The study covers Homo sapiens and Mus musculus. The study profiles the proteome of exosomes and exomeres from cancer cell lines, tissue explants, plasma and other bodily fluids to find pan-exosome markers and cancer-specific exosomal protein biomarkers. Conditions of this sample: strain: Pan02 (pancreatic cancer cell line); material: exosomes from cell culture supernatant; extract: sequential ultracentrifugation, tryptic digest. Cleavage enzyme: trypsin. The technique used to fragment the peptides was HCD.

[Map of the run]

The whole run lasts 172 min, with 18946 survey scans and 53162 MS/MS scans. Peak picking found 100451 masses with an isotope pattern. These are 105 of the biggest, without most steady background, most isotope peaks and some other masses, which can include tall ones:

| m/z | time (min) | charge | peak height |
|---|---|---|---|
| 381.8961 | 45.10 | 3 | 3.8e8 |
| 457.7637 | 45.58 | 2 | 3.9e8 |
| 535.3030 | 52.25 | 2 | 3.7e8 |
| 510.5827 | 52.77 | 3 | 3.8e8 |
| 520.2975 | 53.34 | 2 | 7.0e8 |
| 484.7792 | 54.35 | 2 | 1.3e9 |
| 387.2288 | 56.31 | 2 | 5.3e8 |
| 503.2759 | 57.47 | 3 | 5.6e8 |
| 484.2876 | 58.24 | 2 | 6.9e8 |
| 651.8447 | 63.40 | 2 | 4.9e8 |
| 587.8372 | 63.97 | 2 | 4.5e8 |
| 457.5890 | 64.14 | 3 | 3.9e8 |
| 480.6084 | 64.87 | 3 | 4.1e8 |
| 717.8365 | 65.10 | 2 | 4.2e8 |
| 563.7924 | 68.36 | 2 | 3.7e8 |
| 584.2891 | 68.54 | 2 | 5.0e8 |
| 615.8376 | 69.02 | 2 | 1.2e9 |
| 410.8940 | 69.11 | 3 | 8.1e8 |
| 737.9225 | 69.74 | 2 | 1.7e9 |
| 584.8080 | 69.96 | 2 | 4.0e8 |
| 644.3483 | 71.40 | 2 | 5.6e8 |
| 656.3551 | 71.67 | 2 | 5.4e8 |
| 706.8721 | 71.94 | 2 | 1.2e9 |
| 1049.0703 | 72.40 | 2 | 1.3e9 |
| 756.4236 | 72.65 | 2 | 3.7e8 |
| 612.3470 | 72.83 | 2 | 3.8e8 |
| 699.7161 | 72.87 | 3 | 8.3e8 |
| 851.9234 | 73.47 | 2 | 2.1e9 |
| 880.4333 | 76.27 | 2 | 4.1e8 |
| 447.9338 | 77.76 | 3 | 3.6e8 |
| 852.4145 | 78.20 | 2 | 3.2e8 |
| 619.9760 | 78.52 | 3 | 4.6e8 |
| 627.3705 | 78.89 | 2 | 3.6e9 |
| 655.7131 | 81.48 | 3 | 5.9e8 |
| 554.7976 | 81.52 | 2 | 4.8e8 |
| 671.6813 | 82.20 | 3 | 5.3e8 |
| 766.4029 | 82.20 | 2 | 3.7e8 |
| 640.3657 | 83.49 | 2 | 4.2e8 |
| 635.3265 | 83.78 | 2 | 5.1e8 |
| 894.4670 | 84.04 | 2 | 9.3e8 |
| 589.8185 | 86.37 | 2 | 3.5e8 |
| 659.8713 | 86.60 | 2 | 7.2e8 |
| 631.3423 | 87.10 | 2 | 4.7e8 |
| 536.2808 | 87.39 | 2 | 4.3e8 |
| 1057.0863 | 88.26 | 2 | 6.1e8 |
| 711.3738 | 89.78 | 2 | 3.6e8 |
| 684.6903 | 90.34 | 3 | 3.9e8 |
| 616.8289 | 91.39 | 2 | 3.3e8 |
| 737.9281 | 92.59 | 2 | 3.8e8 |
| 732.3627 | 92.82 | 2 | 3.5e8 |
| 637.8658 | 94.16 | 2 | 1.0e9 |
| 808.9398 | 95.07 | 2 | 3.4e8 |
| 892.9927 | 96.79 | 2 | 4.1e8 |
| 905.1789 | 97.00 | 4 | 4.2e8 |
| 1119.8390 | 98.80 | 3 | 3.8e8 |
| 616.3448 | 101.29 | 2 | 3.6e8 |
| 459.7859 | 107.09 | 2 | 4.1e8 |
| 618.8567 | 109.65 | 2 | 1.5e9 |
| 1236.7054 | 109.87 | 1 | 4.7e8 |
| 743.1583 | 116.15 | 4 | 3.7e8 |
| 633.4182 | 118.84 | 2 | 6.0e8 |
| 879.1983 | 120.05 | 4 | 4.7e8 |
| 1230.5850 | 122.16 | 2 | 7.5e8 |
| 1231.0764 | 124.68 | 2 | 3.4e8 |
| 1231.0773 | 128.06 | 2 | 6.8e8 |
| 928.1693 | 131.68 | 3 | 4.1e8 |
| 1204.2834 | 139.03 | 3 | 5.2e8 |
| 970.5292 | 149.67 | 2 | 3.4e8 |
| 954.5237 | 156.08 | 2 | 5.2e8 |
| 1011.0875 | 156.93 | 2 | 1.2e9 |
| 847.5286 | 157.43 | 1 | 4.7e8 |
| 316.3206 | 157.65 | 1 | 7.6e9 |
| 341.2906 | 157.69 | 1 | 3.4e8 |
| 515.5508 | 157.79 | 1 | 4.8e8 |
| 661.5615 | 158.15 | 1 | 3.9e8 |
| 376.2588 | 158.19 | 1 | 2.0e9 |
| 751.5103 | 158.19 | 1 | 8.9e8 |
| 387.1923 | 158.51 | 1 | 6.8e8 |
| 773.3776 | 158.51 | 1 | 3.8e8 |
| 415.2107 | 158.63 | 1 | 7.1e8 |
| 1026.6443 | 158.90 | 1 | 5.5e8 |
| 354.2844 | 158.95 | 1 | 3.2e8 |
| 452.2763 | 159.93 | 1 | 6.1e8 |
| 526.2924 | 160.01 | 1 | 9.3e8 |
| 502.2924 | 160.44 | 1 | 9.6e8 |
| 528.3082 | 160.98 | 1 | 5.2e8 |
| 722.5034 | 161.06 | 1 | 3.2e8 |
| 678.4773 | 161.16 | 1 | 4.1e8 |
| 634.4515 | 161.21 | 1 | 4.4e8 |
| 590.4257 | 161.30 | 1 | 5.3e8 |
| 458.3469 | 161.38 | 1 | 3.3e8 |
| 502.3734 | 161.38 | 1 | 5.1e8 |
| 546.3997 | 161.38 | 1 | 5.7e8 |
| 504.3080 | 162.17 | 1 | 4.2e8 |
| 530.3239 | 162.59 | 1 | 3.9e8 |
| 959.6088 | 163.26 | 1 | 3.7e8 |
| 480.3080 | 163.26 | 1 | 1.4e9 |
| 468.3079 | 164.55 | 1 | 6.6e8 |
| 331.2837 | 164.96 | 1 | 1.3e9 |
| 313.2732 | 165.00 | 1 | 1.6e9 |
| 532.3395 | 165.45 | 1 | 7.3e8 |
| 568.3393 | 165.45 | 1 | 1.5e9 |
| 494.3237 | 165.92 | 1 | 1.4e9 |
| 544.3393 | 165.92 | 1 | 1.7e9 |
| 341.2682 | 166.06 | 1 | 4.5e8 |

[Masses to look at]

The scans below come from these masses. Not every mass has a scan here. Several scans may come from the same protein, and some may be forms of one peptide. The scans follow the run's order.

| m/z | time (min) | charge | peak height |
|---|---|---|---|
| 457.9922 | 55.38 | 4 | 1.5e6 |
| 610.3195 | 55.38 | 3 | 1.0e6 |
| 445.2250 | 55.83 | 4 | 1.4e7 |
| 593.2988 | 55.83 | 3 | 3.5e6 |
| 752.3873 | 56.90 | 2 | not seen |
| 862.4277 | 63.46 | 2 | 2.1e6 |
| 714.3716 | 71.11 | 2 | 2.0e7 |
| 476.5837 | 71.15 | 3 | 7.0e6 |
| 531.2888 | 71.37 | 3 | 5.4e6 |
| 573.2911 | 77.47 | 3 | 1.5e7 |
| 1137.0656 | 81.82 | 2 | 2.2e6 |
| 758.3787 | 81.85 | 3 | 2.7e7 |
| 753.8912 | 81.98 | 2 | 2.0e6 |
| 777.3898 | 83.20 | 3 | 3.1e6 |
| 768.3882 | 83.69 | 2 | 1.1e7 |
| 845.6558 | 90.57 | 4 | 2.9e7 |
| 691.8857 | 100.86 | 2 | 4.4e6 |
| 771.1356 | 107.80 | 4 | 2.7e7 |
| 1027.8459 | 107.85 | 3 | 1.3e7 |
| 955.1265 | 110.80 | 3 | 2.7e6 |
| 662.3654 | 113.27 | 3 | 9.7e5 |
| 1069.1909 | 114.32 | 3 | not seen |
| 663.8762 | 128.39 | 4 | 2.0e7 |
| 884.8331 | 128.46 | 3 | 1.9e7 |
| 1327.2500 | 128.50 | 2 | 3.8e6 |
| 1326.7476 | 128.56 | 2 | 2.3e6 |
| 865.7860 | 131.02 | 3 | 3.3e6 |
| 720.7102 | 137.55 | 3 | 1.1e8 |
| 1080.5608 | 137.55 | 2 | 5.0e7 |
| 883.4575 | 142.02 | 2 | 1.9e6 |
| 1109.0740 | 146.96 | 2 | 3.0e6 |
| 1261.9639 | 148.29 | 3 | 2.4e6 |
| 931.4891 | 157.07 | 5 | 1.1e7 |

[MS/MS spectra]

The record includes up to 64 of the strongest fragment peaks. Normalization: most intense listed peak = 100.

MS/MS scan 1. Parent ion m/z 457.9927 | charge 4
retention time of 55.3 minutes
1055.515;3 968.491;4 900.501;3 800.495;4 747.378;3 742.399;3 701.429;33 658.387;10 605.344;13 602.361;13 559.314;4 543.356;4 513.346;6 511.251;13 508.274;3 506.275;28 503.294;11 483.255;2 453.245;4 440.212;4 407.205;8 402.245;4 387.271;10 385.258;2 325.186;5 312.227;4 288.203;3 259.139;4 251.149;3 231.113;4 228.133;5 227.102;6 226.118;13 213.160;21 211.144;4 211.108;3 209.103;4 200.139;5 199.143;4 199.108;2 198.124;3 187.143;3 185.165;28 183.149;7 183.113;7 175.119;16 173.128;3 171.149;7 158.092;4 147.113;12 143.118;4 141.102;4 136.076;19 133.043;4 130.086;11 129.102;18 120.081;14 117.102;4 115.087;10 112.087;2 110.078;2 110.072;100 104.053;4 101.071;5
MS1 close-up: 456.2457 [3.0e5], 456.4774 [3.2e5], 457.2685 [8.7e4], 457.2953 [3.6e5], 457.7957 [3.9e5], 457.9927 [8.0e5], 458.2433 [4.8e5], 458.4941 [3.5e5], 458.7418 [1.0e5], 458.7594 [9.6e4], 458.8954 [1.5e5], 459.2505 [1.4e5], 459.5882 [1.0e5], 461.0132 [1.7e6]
Labelled peaks:
- 175.12: y1 +R
- 407.21: y3 +MT
- 506.28: y4 +V
- 605.34: y5 +V
- 742.40: y6 +H
- 968.49: y8 +PE
- 1055.52: y9 +S
- 226.12: b2 +PQ
- 325.19: b3 +V
- 453.25: b4 +Q
- 158.09: y1-NH3
- 259.14: y2-NH3
- 198.12: a2
- 101.07: imm. Q
- 104.05: imm. M
- 110.07: imm. H
- 112.09: imm. R-NH3
First choice: PQVQIHASPEHVVMTR [99%]
Source protein: Inter-alpha-trypsin inhibitor heavy chain H4 (ITIH4, Q3T052, Bos taurus), a common contaminant

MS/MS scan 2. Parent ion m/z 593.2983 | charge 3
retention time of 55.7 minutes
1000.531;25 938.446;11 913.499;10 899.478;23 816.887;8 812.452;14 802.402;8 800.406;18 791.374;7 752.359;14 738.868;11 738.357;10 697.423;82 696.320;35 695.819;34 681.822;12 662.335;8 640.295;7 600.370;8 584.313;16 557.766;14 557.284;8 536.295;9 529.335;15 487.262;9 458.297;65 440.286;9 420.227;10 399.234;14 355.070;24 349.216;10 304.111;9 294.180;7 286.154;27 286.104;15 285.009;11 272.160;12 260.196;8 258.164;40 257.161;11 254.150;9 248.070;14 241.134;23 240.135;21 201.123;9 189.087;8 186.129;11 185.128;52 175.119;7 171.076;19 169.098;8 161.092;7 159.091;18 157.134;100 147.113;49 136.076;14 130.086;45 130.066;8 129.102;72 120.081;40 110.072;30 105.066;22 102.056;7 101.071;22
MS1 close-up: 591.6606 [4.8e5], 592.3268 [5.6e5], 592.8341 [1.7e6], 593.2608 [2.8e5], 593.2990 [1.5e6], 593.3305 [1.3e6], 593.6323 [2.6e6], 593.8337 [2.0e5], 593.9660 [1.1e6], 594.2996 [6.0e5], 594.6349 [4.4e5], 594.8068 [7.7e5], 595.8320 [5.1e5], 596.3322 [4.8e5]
Labelled peaks:
- 147.11: y1 +K
- 399.23: b3 +RLE
- 536.30: b4 +H
- 557.77: b8 2+
- 695.82: b10 2+ +FE
- 752.36: b11 2+ +L
- 129.10: y1-H2O
- 130.09: y1-NH3
- 257.16: y2-H2O
- 681.82: y10-NH3 2+
- 101.07: imm. Q
- 102.06: imm. E
- 110.07: imm. H
- 120.08: imm. F
- 696.32: b10 2+ isotope
First choice: RLEHFC[+57.0215]RDFELQK [98%]
Source protein: FERM, ARHGEF and pleckstrin domain-containing protein 1 (Farp1, F8VPU2)

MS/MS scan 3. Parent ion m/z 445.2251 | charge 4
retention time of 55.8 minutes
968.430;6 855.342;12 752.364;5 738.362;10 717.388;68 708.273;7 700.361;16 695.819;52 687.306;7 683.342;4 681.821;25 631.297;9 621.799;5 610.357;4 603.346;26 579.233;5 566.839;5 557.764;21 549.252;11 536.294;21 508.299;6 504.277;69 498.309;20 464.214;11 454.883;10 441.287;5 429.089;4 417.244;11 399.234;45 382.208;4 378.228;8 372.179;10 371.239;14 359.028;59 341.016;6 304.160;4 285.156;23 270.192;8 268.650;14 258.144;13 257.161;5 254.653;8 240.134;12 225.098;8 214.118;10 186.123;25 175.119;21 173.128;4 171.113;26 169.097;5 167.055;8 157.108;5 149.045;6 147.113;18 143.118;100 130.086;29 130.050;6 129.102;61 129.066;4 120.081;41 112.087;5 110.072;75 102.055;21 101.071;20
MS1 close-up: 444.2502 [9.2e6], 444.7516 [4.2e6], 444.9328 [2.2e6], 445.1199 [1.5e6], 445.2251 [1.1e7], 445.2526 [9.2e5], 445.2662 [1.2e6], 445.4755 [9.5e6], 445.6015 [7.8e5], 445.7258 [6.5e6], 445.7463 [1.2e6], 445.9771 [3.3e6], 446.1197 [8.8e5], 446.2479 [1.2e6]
Same neutral mass as scan 2, in a different charge state and at about the same time. Recurring here: that scan's b3, b4, b8 2+, b10 2+, b11 2+ and y1.
Labelled peaks:
- 147.11: y1 +K
- 621.80: y9 2+
- 270.19: b2 +RL
- 399.23: b3 +E
- 536.29: b4 +H
- 268.65: b4 2+
- 557.76: b8 2+
- 372.18: b8 3+
- 631.30: b9 2+ +F
- 695.82: b10 2+ +E
- 464.21: b10 3+
- 752.36: b11 2+ +L
- 129.10: y1-H2O
- 130.09: y1-NH3
- 257.16: y2-H2O
- 258.14: y2-NH3
- 681.82: y10-NH3 2+
- 382.21: b3-NH3
- 549.25: b8-NH3 2+
- 687.31: b10-NH3 2+
- 371.24: a3
- 508.30: a4
- 579.23: int. FC[+57.0215]RD
- 101.07: imm. Q
- 102.06: imm. E
- 110.07: imm. H
- 112.09: imm. R-NH3
- 120.08: imm. F
First choice: RLEHFC[+57.0215]RDFELQK [99%]
Source protein: FERM, ARHGEF and pleckstrin domain-containing protein 1 (Farp1, F8VPU2)

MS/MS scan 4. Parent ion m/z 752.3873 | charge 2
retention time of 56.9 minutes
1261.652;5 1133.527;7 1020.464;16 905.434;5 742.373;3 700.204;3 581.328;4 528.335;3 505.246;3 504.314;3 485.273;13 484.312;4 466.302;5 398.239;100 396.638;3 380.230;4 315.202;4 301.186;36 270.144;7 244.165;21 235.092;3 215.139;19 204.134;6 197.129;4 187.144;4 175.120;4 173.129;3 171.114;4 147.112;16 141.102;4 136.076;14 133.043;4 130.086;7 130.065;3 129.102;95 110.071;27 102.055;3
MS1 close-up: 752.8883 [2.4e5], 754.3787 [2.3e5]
Labelled peaks:
- 147.11: y1 +K
- 204.13: y2 +G
- 301.19: y3 +P
- 398.24: y4 +P
- 485.27: y5 +S
- 742.37: y7 +QE
- 905.43: y8 +Y
- 1020.46: y9 +D
- 1133.53: y10 +L
- 1261.65: y11 +K
- 484.31: b4
- 129.10: y1-H2O
- 130.09: y1-NH3
- 380.23: y4-H2O
- 466.30: b4-H2O
- 581.33: b5-H2O
- 102.06: a1
- 215.14: a2
- 136.08: imm. Y
First choice: ELKLDYQESPPGK [99%]
Source protein: Inter-alpha-trypsin inhibitor heavy chain H4 (ITIH4, Q3T052, Bos taurus), a common contaminant

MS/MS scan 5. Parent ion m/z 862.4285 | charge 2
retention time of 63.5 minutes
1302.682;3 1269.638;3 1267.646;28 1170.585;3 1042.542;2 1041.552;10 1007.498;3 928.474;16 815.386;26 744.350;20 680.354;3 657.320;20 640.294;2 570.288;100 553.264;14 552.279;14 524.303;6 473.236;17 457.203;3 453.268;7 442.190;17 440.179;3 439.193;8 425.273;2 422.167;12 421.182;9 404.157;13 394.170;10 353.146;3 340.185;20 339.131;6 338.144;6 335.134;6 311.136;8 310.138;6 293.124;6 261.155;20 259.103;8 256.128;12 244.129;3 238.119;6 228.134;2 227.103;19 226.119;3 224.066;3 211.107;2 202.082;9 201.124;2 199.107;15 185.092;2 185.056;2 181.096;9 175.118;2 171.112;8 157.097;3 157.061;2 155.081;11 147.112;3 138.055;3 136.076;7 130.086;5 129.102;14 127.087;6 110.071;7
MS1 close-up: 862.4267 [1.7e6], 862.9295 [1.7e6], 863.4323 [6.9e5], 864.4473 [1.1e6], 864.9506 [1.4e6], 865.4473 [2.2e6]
Labelled peaks:
- 147.11: y1 +K
- 261.16: y2 +N
- 473.24: y4 +PD
- 570.29: y5 +P
- 657.32: y6 +S
- 744.35: y7 +S
- 815.39: y8 +A
- 928.47: y9 +L
- 1041.55: y10 +L
- 1170.59: y11 +E
- 1267.65: y12 +P
- 202.08: b2 +SN
- 259.10: b3 +G
- 457.20: b5 +PT
- 129.10: y1-H2O
- 130.09: y1-NH3
- 244.13: y2-NH3
- 552.28: y5-H2O
- 553.26: y5-NH3
- 640.29: y6-NH3
- 185.06: b2-NH3
- 338.14: b4-H2O
- 339.13: b4-NH3
- 439.19: b5-H2O
- 440.18: b5-NH3
- 127.09: int. GP-CO
- 155.08: int. GP
- 157.10: int. SP-CO
- 171.11: int. PT-CO
- 181.10: int. PT-H2O
- 185.09: int. SP
- 199.11: int. PT
- 227.10: int. PE
- 238.12: int. GPT-H2O
- 256.13: int. GPT
- 310.14: int. PPD
- 340.19: int. PEL
- 453.27: int. PELL
- 524.30: int. PELLA
First choice: SNGPTPELLASSPPDNK [99%]
Source protein: FERM, ARHGEF and pleckstrin domain-containing protein 1 (Farp1, F8VPU2)

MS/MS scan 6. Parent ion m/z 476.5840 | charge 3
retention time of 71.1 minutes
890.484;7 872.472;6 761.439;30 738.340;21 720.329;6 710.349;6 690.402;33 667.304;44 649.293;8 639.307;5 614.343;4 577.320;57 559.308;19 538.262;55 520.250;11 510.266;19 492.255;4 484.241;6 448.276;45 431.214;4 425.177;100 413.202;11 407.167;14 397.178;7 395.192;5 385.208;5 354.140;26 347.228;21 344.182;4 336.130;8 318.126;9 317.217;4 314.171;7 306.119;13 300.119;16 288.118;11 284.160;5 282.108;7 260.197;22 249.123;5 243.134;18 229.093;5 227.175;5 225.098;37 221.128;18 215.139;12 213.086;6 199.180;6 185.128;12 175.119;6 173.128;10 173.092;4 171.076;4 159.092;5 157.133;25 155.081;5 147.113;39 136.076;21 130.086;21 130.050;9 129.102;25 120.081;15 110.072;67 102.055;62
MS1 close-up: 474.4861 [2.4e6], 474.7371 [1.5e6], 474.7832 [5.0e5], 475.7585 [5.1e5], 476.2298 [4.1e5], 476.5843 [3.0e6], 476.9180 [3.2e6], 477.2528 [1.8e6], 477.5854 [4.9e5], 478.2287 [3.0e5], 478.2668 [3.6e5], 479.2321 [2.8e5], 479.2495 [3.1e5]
Labelled peaks:
- 147.11: y1 +K
- 260.20: y2 +I
- 347.23: y3 +S
- 448.28: y4 +T
- 577.32: y5 +E
- 690.40: y6 +L
- 761.44: y7 +A
- 890.48: y8 +E
- 225.10: b2 +HS
- 354.14: b3 +E
- 425.18: b4 +A
- 538.26: b5 +L
- 667.30: b6 +E
- 738.34: b7 +A
- 129.10: y1-H2O
- 130.09: y1-NH3
- 559.31: y5-H2O
- 872.47: y8-H2O
- 336.13: b3-H2O
- 407.17: b4-H2O
- 520.25: b5-H2O
- 649.29: b6-H2O
- 720.33: b7-H2O
- 510.27: a5
- 639.31: a6
- 710.35: a7
- 157.13: int. AL-CO
- 185.13: int. AL
- 215.14: int. LE-CO
- 243.13: int. LE
- 288.12: int. SEA
- 314.17: int. EAL
- 344.18: int. LET
- 385.21: int. ALEA
- 431.21: int. LETS
- 102.06: imm. E
- 110.07: imm. H
First choice: HSEALEALETSIK [99%]
Source protein: FERM, ARHGEF and pleckstrin domain-containing protein 1 (Farp1, F8VPU2)

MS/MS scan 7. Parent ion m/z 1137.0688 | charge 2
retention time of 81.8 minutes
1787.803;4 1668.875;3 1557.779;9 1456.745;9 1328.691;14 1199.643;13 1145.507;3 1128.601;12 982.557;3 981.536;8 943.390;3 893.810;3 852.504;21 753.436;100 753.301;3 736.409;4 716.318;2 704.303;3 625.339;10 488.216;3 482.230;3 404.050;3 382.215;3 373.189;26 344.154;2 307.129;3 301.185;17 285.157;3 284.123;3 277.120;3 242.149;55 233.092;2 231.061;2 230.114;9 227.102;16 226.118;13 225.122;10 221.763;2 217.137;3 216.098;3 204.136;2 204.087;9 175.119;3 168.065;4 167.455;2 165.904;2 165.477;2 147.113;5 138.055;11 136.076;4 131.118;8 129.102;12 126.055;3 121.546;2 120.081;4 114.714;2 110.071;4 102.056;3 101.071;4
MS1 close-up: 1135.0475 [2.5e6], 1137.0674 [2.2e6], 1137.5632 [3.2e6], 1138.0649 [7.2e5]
Labelled peaks:
- 147.11: y1 +K
- 204.14: y2 +G
- 301.19: y3 +P
- 753.44: y7
- 852.50: y8 +V
- 981.54: y9 +E
- 1128.60: y10 +F
- 1199.64: y11 +A
- 1328.69: y12 +E
- 1456.75: y13 +Q
- 1557.78: y14 +T
- 242.15: b2 +IQ
- 373.19: b3 +M
- 716.32: b6 +LDD
- 1145.51: b10
- 129.10: y1-H2O
- 736.41: y7-NH3
- 225.12: b2-NH3
- 226.12: int. PQ
- 230.11: int. TQ
- 231.06: int. DD
- 382.22: int. PQR
- 488.22: int. QMLD
- 101.07: imm. Q
- 102.06: imm. E
- 120.08: imm. F
First choice: IQMLDDTQEAFEVPQRAPGK [99%]
Source protein: FERM, ARHGEF and pleckstrin domain-containing protein 1 (Farp1, F8VPU2)

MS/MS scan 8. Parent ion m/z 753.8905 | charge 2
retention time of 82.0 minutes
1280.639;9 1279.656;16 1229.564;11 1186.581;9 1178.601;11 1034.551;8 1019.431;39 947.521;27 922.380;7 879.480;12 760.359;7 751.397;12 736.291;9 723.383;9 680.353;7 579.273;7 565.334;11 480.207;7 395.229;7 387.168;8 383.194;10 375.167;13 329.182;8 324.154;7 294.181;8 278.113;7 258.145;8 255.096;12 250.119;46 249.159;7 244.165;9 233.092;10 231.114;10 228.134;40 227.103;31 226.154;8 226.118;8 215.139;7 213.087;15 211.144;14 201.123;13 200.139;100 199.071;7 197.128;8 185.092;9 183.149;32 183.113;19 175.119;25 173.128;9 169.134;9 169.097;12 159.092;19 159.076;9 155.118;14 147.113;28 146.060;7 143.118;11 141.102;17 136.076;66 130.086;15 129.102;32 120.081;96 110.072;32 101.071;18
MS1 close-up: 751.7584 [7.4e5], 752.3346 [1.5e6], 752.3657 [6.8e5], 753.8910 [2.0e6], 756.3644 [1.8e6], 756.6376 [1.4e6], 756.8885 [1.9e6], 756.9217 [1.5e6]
Labelled peaks:
- 147.11: y1 +K
- 565.33: y5
- 751.40: y7 +AD
- 947.52: y9 +PV
- 1034.55: y10 +S
- 1178.60: y12 +GS
- 1279.66: y13 +T
- 228.13: b2 +NI
- 329.18: b3 +T
- 129.10: y1-H2O
- 130.09: y1-NH3
- 200.14: a2
- 383.19: int. PVAD
- 120.08: imm. F
First choice: NITGSSPVADFSAIK [99%]
Source protein: Epidermal growth factor receptor substrate 15 (Eps15, P42567)

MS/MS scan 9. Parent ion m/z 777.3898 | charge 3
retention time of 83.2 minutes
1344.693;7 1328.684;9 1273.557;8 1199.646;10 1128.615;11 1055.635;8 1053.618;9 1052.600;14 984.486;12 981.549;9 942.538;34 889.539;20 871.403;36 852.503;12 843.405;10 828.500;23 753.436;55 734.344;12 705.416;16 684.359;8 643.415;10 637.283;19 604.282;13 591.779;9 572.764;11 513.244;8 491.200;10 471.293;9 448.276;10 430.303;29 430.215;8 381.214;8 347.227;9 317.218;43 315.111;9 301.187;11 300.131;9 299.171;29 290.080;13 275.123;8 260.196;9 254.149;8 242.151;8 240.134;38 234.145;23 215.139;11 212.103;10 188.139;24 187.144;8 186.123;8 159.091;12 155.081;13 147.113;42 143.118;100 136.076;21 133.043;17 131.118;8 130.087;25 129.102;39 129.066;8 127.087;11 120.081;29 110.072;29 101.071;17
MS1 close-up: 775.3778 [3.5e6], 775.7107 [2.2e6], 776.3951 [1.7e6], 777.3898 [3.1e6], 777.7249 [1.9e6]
Against scan 7, the neutral mass is about 57.02 Da heavier. Recurring here: that scan's y1, y3, y7, y8, y9, y10, y11 and y12. Shifted by that mass: scan 7's b2 to 299.17, b3 to 430.22.
Labelled peaks:
- 147.11: y1 +K
- 301.19: y3 +PG
- 753.44: y7
- 852.50: y8 +V
- 981.55: y9 +E
- 1128.62: y10 +F
- 1199.65: y11 +A
- 1328.68: y12 +E
- 299.17: b2 +[+57.0215]-IQ
- 430.22: b3 +M
- 129.10: y1-H2O
- 130.09: y1-NH3
- 186.12: y2-H2O
- 143.12: a1
- 101.07: imm. Q
- 120.08: imm. F
First choice: [+57.0215]-IQMLDDTQEAFEVPQRAPGK [70%] / anything else [30%]
Source protein: FERM, ARHGEF and pleckstrin domain-containing protein 1 (Farp1, F8VPU2), if the peptide is right

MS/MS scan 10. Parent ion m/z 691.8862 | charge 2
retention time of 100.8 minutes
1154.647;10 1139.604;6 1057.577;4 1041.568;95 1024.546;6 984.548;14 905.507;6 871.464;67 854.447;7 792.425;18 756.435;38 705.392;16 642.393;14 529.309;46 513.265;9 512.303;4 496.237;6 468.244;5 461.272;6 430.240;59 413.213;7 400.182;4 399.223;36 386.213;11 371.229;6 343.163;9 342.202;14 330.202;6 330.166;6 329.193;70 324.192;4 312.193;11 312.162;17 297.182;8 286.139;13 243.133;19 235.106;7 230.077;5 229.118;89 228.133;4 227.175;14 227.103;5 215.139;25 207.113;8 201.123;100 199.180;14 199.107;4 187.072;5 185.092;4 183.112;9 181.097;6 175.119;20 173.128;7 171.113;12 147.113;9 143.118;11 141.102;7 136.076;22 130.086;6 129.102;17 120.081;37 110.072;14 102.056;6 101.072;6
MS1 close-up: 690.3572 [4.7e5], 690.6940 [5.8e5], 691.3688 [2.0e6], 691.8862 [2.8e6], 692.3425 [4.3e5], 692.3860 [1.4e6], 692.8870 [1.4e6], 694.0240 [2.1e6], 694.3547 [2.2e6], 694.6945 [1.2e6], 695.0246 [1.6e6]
Labelled peaks:
- 175.12: y1 +R
- 329.19: y3 +PG
- 430.24: y4 +T
- 529.31: y5 +V
- 642.39: y6 +L
- 756.44: y7 +N
- 871.46: y8 +D
- 984.55: y9 +I
- 1041.57: y10 +G
- 1154.65: y11 +I
- 229.12: b2 +DL
- 342.20: b3 +I
- 399.22: b4 +G
- 512.30: b5 +I
- 413.21: y4-NH3
- 1024.55: y10-NH3
- 324.19: b3-H2O
- 201.12: a2
- 371.23: a4
- 143.12: int. IG-CO
- 171.11: int. IG
- 181.10: int. TP-H2O
- 199.11: int. TP
- 199.18: int. LI-CO
- 227.18: int. LI
- 228.13: int. NL
- 230.08: int. DN
- 286.14: int. GID
- 343.16: int. IDN
- 400.18: int. GIDN
First choice: DLIGIDNLVTPGR [99%]
Source protein: FERM, ARHGEF and pleckstrin domain-containing protein 1 (Farp1, F8VPU2)

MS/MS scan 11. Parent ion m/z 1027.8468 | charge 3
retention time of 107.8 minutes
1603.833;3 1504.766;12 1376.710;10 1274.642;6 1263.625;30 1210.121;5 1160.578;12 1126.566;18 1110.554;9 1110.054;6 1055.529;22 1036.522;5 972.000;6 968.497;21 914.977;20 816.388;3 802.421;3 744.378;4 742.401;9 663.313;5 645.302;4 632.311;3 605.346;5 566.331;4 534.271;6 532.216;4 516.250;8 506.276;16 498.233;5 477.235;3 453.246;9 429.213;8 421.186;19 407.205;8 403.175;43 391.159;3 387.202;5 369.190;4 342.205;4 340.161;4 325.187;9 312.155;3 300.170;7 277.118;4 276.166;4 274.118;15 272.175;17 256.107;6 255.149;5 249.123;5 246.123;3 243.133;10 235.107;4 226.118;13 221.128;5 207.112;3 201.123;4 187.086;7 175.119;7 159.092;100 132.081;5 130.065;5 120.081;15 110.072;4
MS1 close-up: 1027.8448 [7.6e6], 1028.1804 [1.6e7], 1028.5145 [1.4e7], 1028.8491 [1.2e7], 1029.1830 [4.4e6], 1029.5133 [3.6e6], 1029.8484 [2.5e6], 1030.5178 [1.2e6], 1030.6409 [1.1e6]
Compared with scan 1, this peptide measures about 1252.58 Da heavier. Recurring here: that scan's y1, y3, y4, y5, y6, y8 and y9.
Labelled peaks:
- 175.12: y1 +R
- 276.17: y2 +T
- 407.21: y3 +M
- 506.28: y4 +V
- 605.35: y5 +V
- 742.40: y6 +H
- 968.50: y8 +PE
- 1055.53: y9 +S
- 1126.57: y10 +A
- 1263.63: y11 +H
- 632.31: y11 2+
- 1376.71: y12 +I
- 1504.77: y13 +Q
- 1603.83: y14 +V
- 802.42: y14 2+
- 914.98: y16 2+ +PQ
- 972.00: y17 2+ +N
- 1036.52: y18 2+ +E
- 1110.05: y19 2+ +F
- 1160.58: y20 2+ +T
- 1210.12: y21 2+ +V
- 1274.64: y22 2+ +E
- 235.11: b2 +FS
- 421.19: b3 +W
- 534.27: b4 +I
- 663.31: b5 +E
- 403.18: b3-H2O
- 645.30: b5-H2O
- 744.38: b6-H2O
- 207.11: a2
- 201.12: int. VT
- 221.13: int. TF-CO
- 226.12: int. PQ
- 243.13: int. IE
- 246.12: int. SW-CO
- 249.12: int. TF
- 256.11: int. SW-H2O
- 272.18: int. WI-CO
- 274.12: int. SW
- 277.12: int. FE
- 300.17: int. WI
- 325.19: int. PQV
- 340.16: int. NPQ
- 369.19: int. SWI-H2O
- 387.20: int. SWI
- 391.16: int. FEN
- 429.21: int. WIE
- 453.25: int. PQVQ
- 477.24: int. EVTF
- 566.33: int. PQVQI
- 110.07: imm. H
- 120.08: imm. F
- 159.09: imm. W
- 1110.55: y19 2+ isotope
First choice: FSWIEVTFENPQVQIHASPEHVVMTR [99%]
Source protein: Inter-alpha-trypsin inhibitor heavy chain H4 (ITIH4, Q3T052, Bos taurus), a common contaminant

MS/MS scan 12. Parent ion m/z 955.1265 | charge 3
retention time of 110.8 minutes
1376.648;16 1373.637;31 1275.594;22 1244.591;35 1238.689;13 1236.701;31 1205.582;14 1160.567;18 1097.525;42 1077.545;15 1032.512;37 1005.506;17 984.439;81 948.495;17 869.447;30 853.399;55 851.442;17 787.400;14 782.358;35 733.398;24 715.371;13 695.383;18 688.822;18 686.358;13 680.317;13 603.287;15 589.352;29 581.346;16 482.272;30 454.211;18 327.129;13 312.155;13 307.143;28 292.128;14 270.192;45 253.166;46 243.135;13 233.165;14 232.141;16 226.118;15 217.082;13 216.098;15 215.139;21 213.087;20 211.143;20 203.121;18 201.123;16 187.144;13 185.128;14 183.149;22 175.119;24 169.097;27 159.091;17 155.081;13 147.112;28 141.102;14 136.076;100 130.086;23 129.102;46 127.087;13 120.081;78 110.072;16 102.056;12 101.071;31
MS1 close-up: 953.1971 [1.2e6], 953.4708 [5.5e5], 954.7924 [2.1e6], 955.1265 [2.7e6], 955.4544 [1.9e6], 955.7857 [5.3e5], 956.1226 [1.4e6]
Labelled peaks:
- 147.11: y1 +K
- 307.14: y2 +C[+57.0215]
- 454.21: y3 +F
- 782.36: y6 +GRD
- 853.40: y7 +A
- 984.44: y8 +M
- 1097.53: y9 +L
- 1244.59: y10 +F
- 1373.64: y11 +E
- 270.19: b2 +LR
- 482.27: b4 +PD
- 581.35: b5 +V
- 695.38: b6 +N
- 869.45: b8 +SS
- 1032.51: b9 +Y
- 1160.57: b10 +Q
- 1275.59: b11 +D
- 1376.65: b12 +T
- 688.82: b12 2+
- 129.10: y1-H2O
- 130.09: y1-NH3
- 253.17: b2-NH3
- 127.09: b2-NH3 2+
- 175.12: b3-H2O 2+
- 851.44: b8-H2O
- 680.32: b12-NH3 2+
- 187.14: int. TL-CO
- 213.09: int. PD
- 215.14: int. TL
- 217.08: int. DT
- 243.14: int. LE
- 292.13: int. YQ
- 312.16: int. PDV
- 101.07: imm. Q
- 102.06: imm. E
- 120.08: imm. F
- 136.08: imm. Y
First choice: LRPDVNSSYQDTLEFLMAGRDFC[+57.0215]K at M+1 [99%]
Source protein: FERM, ARHGEF and pleckstrin domain-containing protein 1 (Farp1, F8VPU2)

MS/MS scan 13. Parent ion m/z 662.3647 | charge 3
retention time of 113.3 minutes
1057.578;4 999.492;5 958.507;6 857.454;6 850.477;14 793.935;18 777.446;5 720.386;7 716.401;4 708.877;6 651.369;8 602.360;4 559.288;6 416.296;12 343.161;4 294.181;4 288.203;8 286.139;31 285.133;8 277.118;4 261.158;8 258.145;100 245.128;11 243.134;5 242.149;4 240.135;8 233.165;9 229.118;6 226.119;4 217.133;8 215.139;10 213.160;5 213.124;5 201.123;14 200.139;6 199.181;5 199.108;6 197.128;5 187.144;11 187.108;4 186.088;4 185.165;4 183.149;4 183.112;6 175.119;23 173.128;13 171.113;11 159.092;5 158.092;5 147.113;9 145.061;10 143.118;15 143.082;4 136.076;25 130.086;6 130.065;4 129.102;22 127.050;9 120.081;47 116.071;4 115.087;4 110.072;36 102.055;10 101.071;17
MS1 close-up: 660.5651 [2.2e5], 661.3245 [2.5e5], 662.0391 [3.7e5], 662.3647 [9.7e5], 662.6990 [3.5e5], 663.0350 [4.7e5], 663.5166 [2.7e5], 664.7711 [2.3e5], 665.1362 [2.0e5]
Labelled peaks:
- 175.12: y1 +R
- 288.20: y2 +I
- 651.37: y11 2+
- 708.88: y12 2+ +D
- 793.94: y14 2+ +GI
- 850.48: y15 2+ +I
- 286.14: b2 +[+57.0215]-DL
- 158.09: y1-NH3
- 857.45: y7-NH3
- 958.51: y8-NH3
- 1057.58: y9-NH3
- 145.06: a1
- 258.15: a2
- 143.12: int. IG-CO
- 171.11: int. IG
- 173.13: int. VT-CO
- 183.11: int. VT-H2O
- 185.17: int. LV-CO
- 199.11: int. TP
- 201.12: int. VT
- 213.16: int. LV
- 229.12: int. ID
- 233.17: int. FI-CO
- 261.16: int. FI
- 277.12: int. EF
- 343.16: int. IDN
- 102.06: imm. E
- 120.08: imm. F
First choice: [+57.0215]-DLIGIDNLVTPGREFIR [25%] / D[+57.0215]LIGIDNLVTPGREFIR [15%] / anything else [60%]
Same sequence; the site is what is uncertain.
Source protein: FERM, ARHGEF and pleckstrin domain-containing protein 1 (Farp1, F8VPU2), if the peptide is right

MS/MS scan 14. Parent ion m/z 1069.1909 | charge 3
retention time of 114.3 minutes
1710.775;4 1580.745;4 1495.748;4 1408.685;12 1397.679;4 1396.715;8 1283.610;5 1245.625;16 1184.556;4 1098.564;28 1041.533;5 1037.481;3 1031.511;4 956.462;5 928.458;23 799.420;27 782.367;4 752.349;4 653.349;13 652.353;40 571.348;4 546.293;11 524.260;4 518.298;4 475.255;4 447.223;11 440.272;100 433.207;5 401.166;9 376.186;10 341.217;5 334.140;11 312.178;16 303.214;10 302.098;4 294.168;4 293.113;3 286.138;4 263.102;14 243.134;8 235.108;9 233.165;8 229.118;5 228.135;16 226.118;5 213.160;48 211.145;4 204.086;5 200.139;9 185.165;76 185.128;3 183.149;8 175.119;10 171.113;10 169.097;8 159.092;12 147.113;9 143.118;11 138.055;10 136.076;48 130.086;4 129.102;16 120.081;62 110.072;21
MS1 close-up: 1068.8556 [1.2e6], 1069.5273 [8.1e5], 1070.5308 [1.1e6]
Labelled peaks:
- 147.11: y1 +K
- 303.21: y2 +R
- 440.27: y3 +H
- 652.35: y5 +PD
- 799.42: y6 +F
- 928.46: y7 +E
- 1041.53: y8 +L
- 1098.56: y9 +G
- 1245.63: y10 +F
- 1408.69: y11 +Y
- 1580.75: y13 +GD
- 213.16: b2 +VL
- 475.26: b4 +FD
- 546.29: b5 +A
- 1283.61: b11
- 1396.72: b12 +L
- 1495.75: b13 +V
- 129.10: y1-H2O
- 130.09: y1-NH3
- 782.37: y13-NH3 2+
- 185.17: a2
- 518.30: a5
- 143.12: int. AV-CO
- 171.11: int. AV
- 200.14: int. LN-CO
- 228.14: int. LN
- 229.12: int. VE
- 235.11: int. FD-CO
- 243.13: int. LE
- 263.10: int. FD
- 286.14: int. DAV
- 294.17: int. HR
- 302.10: int. EGD
- 334.14: int. FDA
- 341.22: int. LNL
- 376.19: int. LFD
- 401.17: int. VEGD
- 433.21: int. FDAV
- 447.22: int. LFDA
- 110.07: imm. H
- 120.08: imm. F
- 136.08: imm. Y
First choice: VLFDAVC[+57.0215]NHLNLVEGDYFGLEFPDHRK at M+1 [99%]
Source protein: FERM, ARHGEF and pleckstrin domain-containing protein 1 (Farp1, F8VPU2)

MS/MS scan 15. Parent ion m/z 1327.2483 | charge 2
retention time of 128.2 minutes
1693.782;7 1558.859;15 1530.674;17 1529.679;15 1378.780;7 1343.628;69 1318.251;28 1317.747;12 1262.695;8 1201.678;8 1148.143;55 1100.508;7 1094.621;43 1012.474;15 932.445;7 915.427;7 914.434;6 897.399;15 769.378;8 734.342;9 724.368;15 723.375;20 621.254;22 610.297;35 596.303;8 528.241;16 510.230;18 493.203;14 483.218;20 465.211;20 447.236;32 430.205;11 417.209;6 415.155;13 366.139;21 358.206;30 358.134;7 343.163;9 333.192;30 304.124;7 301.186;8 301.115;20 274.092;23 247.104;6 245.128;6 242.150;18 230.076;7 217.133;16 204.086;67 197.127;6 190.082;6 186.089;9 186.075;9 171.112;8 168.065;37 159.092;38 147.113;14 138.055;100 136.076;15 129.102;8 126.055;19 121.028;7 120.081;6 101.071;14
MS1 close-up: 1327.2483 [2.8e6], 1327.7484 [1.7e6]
Labelled peaks:
- 147.11: y1 +K
- 301.19: y3 +PG
- 358.21: y4 +G
- 1558.86: y14
- 1094.62: b10
- 1148.14: b20 2+
- 129.10: y1-H2O
- 1317.75: precursor-H2O 2+
- 1318.25: precursor-NH3 2+
- 447.24: int. LFW
- 120.08: imm. F
- 159.09: imm. W
First choice: EGLLLLSRPDRVTIGLLFWDGPGK at M+1 [55%] / anything else [45%]
Source protein: Inter-alpha-trypsin inhibitor heavy chain H4 (ITIH4, Q3T052, Bos taurus), a common contaminant, if the peptide is right

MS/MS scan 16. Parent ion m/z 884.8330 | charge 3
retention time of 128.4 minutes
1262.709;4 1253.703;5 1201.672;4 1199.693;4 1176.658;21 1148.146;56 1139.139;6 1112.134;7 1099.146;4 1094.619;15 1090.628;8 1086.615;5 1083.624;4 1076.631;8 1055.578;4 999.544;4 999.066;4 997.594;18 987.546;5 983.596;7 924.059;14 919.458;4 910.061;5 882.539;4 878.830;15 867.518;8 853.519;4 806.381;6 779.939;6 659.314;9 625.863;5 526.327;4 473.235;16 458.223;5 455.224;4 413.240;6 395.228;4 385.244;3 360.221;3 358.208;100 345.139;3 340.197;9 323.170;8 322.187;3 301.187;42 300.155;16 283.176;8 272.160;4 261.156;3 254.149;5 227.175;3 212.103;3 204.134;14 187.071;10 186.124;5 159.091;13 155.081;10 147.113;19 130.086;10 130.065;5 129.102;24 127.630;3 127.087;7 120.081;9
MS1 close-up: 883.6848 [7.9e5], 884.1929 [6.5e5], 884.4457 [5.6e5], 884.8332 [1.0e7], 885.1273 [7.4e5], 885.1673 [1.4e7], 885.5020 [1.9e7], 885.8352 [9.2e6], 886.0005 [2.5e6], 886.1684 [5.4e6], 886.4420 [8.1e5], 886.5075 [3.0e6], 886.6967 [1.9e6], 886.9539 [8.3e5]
Labelled peaks:
- 147.11: y1 +K
- 204.13: y2 +G
- 301.19: y3 +P
- 358.21: y4 +G
- 473.24: y5 +D
- 659.31: y6 +W
- 806.38: y7 +F
- 919.46: y8 +L
- 779.94: y14 2+
- 187.07: b2 +EG
- 300.16: b3 +L
- 413.24: b4 +L
- 526.33: b5 +L
- 882.54: b8 +LSR
- 1094.62: b10 +PD
- 625.86: b11 2+ +R
- 867.52: b16 2+
- 924.06: b17 2+ +L
- 997.59: b18 2+ +F
- 1090.63: b19 2+ +W
- 1148.15: b20 2+ +D
- 1176.66: b21 2+ +G
- 1253.70: b23 2+ +PG
- 129.10: y1-H2O
- 130.09: y1-NH3
- 186.12: y2-H2O
- 283.18: y3-H2O
- 340.20: y4-H2O
- 455.22: y5-H2O
- 1055.58: y19-NH3 2+
- 395.23: b4-H2O
- 1139.14: b20-H2O 2+
- 272.16: a3
- 385.24: a4
- 878.83: precursor-H2O 3+
- 127.09: int. GP-CO
- 155.08: int. GP
- 212.10: int. GPG
- 227.18: int. LL
- 120.08: imm. F
- 159.09: imm. W
First choice: EGLLLLSRPDRVTIGLLFWDGPGK [99%]
Source protein: Inter-alpha-trypsin inhibitor heavy chain H4 (ITIH4, Q3T052, Bos taurus), a common contaminant

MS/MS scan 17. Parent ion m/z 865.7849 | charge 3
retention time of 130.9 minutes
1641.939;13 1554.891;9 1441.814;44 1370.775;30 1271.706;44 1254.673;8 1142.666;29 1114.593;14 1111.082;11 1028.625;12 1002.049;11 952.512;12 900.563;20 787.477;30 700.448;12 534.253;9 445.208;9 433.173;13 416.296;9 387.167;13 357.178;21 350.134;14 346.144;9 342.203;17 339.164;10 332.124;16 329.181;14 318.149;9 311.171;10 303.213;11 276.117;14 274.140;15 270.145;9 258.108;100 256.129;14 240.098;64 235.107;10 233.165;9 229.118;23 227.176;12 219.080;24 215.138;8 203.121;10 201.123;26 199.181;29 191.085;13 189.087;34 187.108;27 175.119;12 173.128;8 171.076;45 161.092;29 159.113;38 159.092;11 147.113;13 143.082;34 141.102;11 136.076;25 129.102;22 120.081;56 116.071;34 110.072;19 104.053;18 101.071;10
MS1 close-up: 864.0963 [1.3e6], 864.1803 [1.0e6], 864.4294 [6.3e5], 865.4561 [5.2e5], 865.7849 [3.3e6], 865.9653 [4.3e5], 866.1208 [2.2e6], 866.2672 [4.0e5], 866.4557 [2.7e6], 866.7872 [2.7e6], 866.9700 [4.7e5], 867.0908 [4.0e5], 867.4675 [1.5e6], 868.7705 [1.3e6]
Labelled peaks:
- 147.11: y1 +K
- 303.21: y2 +R
- 416.30: y3 +L
- 700.45: y6 +GNL
- 787.48: y7 +S
- 900.56: y8 +L
- 1028.63: y9 +Q
- 1142.67: y10 +N
- 1271.71: y11 +E
- 1370.78: y12 +V
- 1441.81: y13 +A
- 1554.89: y14 +I
- 1641.94: y15 +S
- 952.51: y17 2+ +DF
- 1002.05: y18 2+ +V
- 1111.08: y20 2+ +SM
- 1254.67: y23 2+ +TSV
- 189.09: b2 +ST
- 276.12: b3 +S
- 129.10: y1-H2O
- 171.08: b2-H2O
- 258.11: b3-H2O
- 357.18: b4-H2O
- 161.09: a2
- 159.11: int. SV-CO
- 173.13: int. SI-CO
- 187.11: int. SV
- 191.09: int. SM-CO
- 199.18: int. LL-CO
- 201.12: int. SI
- 219.08: int. SM
- 227.18: int. LL
- 229.12: int. VE
- 235.11: int. FS
- 256.13: int. SVS-H2O
- 274.14: int. SVS
- 311.17: int. QLS-H2O
- 318.15: int. VSM
- 329.18: int. QLS
- 332.12: int. DFS-H2O
- 346.14: int. MVD
- 350.13: int. DFS
- 433.17: int. SMVD
- 101.07: imm. Q
- 104.05: imm. M
- 120.08: imm. F
First choice: STSVSMVDFSIAVENQLSGNLLRK [99%]
Source protein: FERM, ARHGEF and pleckstrin domain-containing protein 1 (Farp1, F8VPU2)

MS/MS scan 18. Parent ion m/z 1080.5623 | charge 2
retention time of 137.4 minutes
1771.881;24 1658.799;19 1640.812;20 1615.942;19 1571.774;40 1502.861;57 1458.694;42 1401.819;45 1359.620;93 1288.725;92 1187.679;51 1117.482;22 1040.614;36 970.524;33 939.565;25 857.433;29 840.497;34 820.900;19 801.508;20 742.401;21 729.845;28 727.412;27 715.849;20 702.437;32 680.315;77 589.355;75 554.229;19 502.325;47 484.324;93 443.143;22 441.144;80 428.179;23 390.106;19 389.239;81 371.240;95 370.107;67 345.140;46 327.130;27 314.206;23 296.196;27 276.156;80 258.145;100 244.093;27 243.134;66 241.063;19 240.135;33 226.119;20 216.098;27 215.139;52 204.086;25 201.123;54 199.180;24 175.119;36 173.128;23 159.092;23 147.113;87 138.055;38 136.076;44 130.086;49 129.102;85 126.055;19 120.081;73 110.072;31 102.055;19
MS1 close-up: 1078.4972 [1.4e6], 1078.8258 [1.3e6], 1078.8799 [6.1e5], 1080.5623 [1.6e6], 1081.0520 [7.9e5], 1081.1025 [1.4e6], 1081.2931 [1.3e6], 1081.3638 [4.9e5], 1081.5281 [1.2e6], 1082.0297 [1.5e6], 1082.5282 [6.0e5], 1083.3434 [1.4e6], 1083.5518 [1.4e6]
Labelled peaks:
- 147.11: y1 +K
- 276.16: y2 +E
- 389.24: y3 +L
- 502.33: y4 +L
- 589.36: y5 +S
- 702.44: y6 +L
- 801.51: y7 +V
- 243.13: b2 +IE
- 742.40: b6
- 857.43: b7 +D
- 970.52: b8 +I
- 1359.62: b11 +C[+57.0215]ND
- 680.32: b11 2+
- 1458.69: b12 +V
- 729.85: b12 2+
- 1571.77: b13 +L
- 1658.80: b14 +S
- 1771.88: b15 +L
- 129.10: y1-H2O
- 130.09: y1-NH3
- 258.15: y2-H2O
- 1640.81: b14-H2O
- 820.90: b14-H2O 2+
- 215.14: a2
- 173.13: int. LS-CO
- 201.12: int. LS
- 296.20: int. LSL-H2O
- 314.21: int. LSL
- 390.11: int. C[+57.0215]ND
- 102.06: imm. E
First choice: IETELRDIC[+57.0215]NDVLSLLEK [99%]
Source protein: 14-3-3 protein zeta/delta (Ywhaz, P63101)

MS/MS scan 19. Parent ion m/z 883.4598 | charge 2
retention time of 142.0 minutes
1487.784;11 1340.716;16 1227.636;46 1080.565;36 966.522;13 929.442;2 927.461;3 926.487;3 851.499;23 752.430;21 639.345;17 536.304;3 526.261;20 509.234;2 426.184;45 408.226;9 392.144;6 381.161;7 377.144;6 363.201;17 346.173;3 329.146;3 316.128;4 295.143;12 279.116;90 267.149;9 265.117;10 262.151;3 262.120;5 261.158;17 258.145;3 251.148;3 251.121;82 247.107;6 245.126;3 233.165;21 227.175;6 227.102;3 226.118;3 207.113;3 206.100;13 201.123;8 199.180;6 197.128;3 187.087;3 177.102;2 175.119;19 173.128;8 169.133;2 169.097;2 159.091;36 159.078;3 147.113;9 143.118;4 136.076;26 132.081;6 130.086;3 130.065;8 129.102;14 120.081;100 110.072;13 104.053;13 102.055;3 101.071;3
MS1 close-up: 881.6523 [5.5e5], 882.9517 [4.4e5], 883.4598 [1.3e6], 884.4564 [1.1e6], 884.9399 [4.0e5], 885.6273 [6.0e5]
Labelled peaks:
- 175.12: y1 +R
- 262.15: y2 +S
- 363.20: y3 +T
- 526.26: y4 +Y
- 639.35: y5 +L
- 752.43: y6 +L
- 851.50: y7 +V
- 966.52: y8 +D
- 1080.57: y9 +N
- 1227.64: y10 +F
- 1340.72: y11 +L
- 1487.78: y12 +F
- 279.12: b2 +MF
- 426.18: b3 +F
- 245.13: y2-NH3
- 346.17: y3-NH3
- 509.23: y4-NH3
- 251.12: a2
- 199.18: int. LL-CO
- 227.18: int. LL
- 233.17: int. FL-CO
- 247.11: int. YT-H2O
- 261.16: int. FL
- 262.12: int. FN
- 265.12: int. YT
- 267.15: int. FF-CO
- 295.14: int. FF
- 329.15: int. NDV
- 377.14: int. FND
- 408.23: int. FFL
- 104.05: imm. M
- 120.08: imm. F
- 136.08: imm. Y
First choice: MFFLFNDVLLYTSR [90%]
Source protein: FERM, ARHGEF and pleckstrin domain-containing protein 1 (Farp1, F8VPU2)

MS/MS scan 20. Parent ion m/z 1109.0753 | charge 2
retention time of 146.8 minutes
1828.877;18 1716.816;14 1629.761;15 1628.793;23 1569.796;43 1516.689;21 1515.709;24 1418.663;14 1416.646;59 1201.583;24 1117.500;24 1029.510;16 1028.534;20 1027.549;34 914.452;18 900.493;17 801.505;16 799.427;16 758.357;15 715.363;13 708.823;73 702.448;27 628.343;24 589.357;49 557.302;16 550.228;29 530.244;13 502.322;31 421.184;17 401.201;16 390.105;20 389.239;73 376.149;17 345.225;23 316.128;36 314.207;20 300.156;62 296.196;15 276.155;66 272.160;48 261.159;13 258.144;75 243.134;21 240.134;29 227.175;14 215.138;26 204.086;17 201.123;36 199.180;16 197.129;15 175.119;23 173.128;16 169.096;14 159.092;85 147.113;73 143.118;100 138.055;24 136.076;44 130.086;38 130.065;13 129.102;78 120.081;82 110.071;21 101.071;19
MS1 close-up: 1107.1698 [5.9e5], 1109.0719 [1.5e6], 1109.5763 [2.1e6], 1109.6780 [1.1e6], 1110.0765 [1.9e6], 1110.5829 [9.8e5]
Relative to scan 18, the neutral mass is about 57.03 Da heavier. Shared peaks include that scan's y1, y2, y3, y4, y5, y6 and y7. Moved by the same mass: that scan's b2 to 300.16, b6 to 799.43, b7 to 914.45, b8 to 1027.55, b11 to 1416.65.
Labelled peaks:
- 147.11: y1 +K
- 276.16: y2 +E
- 389.24: y3 +L
- 502.32: y4 +L
- 589.36: y5 +S
- 702.45: y6 +L
- 801.51: y7 +V
- 300.16: b2 +[+57.0215]-IE
- 401.20: b3 +T
- 530.24: b4 +E
- 799.43: b6 +LR
- 914.45: b7 +D
- 1027.55: b8 +I
- 1416.65: b11 +C[+57.0215]ND
- 708.82: b11 2+
- 1515.71: b12 +V
- 758.36: b12 2+
- 1628.79: b13 +L
- 1828.88: b15 +SL
- 129.10: y1-H2O
- 130.09: y1-NH3
- 258.14: y2-H2O
- 143.12: a1
- 272.16: a2
- 173.13: int. LS-CO
- 199.18: int. LL-CO
- 201.12: int. LS
- 215.14: int. EL-CO
- 227.18: int. LL
- 243.13: int. EL
- 296.20: int. LSL-H2O
- 314.21: int. LSL
- 390.11: int. C[+57.0215]ND
First choice: [+57.0215]-IETELRDIC[+57.0215]NDVLSLLEK [55%] / IE[+57.0215]TELRDIC[+57.0215]NDVLSLLEK [15%] / anything else [30%]
Same sequence; the site is what is uncertain.
Source protein: 14-3-3 protein zeta/delta (Ywhaz, P63101), if the peptide is right

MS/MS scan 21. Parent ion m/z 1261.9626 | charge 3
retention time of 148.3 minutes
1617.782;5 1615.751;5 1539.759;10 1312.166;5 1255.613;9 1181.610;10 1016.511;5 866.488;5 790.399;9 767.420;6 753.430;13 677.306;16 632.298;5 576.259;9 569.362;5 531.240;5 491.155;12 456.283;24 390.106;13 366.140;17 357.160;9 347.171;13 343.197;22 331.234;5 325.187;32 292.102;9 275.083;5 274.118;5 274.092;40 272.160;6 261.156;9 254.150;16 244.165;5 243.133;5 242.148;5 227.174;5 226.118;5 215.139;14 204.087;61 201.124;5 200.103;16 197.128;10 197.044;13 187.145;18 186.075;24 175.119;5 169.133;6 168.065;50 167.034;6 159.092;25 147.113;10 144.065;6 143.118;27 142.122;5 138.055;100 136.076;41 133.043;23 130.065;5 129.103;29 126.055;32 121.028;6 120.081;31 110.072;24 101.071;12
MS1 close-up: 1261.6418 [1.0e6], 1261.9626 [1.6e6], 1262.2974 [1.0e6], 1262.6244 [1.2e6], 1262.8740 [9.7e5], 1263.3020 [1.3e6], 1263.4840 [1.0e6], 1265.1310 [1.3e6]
Labelled peaks:
- 147.11: y1 +K
- 331.23: y3 +LA
- 753.43: y6 +REH
- 1181.61: y10
- 1615.75: y14
- 215.14: b2 +LT
- 129.10: y1-H2O
- 201.12: y2-NH3
- 197.13: b2-H2O
- 357.16: b3-H2O
- 187.15: a2
- 347.17: a3
- 1255.61: precursor-NH3 3+
- 101.07: imm. Q
- 110.07: imm. H
- 120.08: imm. F
- 133.04: imm. C(cam)
First choice: LTC[+57.0215]NDTSAALLISHIVQSEIGDFDEALDREHLAK at M+2 [40%] / LTC[+57.0215]NDTSAALLISHIVQ[+0.9840]SEIGDFDEALDREHLAK at M+1 [20%] / anything else [40%]
A deamidated peptide is hard to tell from a heavier isotope of the unmodified one.
Source protein: FERM, ARHGEF and pleckstrin domain-containing protein 1 (Farp1, F8VPU2), if the peptide is right

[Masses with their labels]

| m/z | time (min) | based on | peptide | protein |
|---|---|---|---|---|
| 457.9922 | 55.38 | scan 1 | PQVQIHASPEHVVMTR | ITIH4 of Bos taurus, a contaminant |
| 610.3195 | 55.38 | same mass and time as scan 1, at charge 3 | PQVQIHASPEHVVMTR | ITIH4 of Bos taurus, a contaminant |
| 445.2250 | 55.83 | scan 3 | RLEHFC[+57.0215]RDFELQK | Farp1 |
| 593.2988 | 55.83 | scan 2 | RLEHFC[+57.0215]RDFELQK | Farp1 |
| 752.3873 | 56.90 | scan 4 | ELKLDYQESPPGK | ITIH4 of Bos taurus, a contaminant |
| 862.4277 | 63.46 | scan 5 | SNGPTPELLASSPPDNK | Farp1 |
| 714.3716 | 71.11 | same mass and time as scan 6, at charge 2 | HSEALEALETSIK | Farp1 |
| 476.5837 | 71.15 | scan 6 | HSEALEALETSIK | Farp1 |
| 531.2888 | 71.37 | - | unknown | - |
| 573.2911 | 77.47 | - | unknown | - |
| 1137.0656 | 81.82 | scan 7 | IQMLDDTQEAFEVPQRAPGK | Farp1 |
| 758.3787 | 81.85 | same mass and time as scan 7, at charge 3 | IQMLDDTQEAFEVPQRAPGK | Farp1 |
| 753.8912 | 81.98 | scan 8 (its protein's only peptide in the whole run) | NITGSSPVADFSAIK | Eps15 (rests on one peptide) |
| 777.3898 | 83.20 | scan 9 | [+57.0215]-IQMLDDTQEAFEVPQRAPGK (uncertain) | Farp1, if the peptide is right |
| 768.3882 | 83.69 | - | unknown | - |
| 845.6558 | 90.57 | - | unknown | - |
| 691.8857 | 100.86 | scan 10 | DLIGIDNLVTPGR | Farp1 |
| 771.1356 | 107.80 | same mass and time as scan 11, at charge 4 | FSWIEVTFENPQVQIHASPEHVVMTR | ITIH4 of Bos taurus, a contaminant |
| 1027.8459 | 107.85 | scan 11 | FSWIEVTFENPQVQIHASPEHVVMTR | ITIH4 of Bos taurus, a contaminant |
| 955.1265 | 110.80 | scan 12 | LRPDVNSSYQDTLEFLMAGRDFC[+57.0215]K at M+1 | Farp1 |
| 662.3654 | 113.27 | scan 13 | [+57.0215]-DLIGIDNLVTPGREFIR (only a guess) | Farp1, if the peptide is right |
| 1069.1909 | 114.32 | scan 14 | VLFDAVC[+57.0215]NHLNLVEGDYFGLEFPDHRK at M+1 | Farp1 |
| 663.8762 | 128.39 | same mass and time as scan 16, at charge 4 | EGLLLLSRPDRVTIGLLFWDGPGK | ITIH4 of Bos taurus, a contaminant |
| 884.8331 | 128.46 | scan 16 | EGLLLLSRPDRVTIGLLFWDGPGK | ITIH4 of Bos taurus, a contaminant |
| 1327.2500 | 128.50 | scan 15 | EGLLLLSRPDRVTIGLLFWDGPGK at M+1 (uncertain) | ITIH4 of Bos taurus, a contaminant, if the peptide is right |
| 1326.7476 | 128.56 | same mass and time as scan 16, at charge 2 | EGLLLLSRPDRVTIGLLFWDGPGK | ITIH4 of Bos taurus, a contaminant |
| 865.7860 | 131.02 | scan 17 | STSVSMVDFSIAVENQLSGNLLRK | Farp1 |
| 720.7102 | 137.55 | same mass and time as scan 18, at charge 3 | IETELRDIC[+57.0215]NDVLSLLEK | Ywhaz |
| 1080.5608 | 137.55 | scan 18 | IETELRDIC[+57.0215]NDVLSLLEK | Ywhaz |
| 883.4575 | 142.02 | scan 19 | MFFLFNDVLLYTSR | Farp1 |
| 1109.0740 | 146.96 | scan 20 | [+57.0215]-IETELRDIC[+57.0215]NDVLSLLEK (uncertain) | Ywhaz, if the peptide is right |
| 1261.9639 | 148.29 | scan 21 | LTC[+57.0215]NDTSAALLISHIVQSEIGDFDEALDREHLAK at M+2 (only a guess) | Farp1, if the peptide is right |
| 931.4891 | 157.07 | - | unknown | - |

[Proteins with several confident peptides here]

- Scans 1, 4, 11 and 16: 4 peptides of Inter-alpha-trypsin inhibitor heavy chain H4 (ITIH4, Q3T052, Bos taurus), a common contaminant. These scans cover residues 766-791, 818-841 and 895-907 of its 916 residues. Scan 15 may belong here too.
- Scans 2, 3, 5, 6, 7, 10, 12, 14, 17 and 19: 9 peptides of FERM, ARHGEF and pleckstrin domain-containing protein 1 (Farp1, F8VPU2). These scans cover residues 44-90, 280-303, 647-659, 663-675, 749-761, 781-794, 864-880 and 922-945 of its 1048 residues. Scans 9, 13 and 21 may belong here too.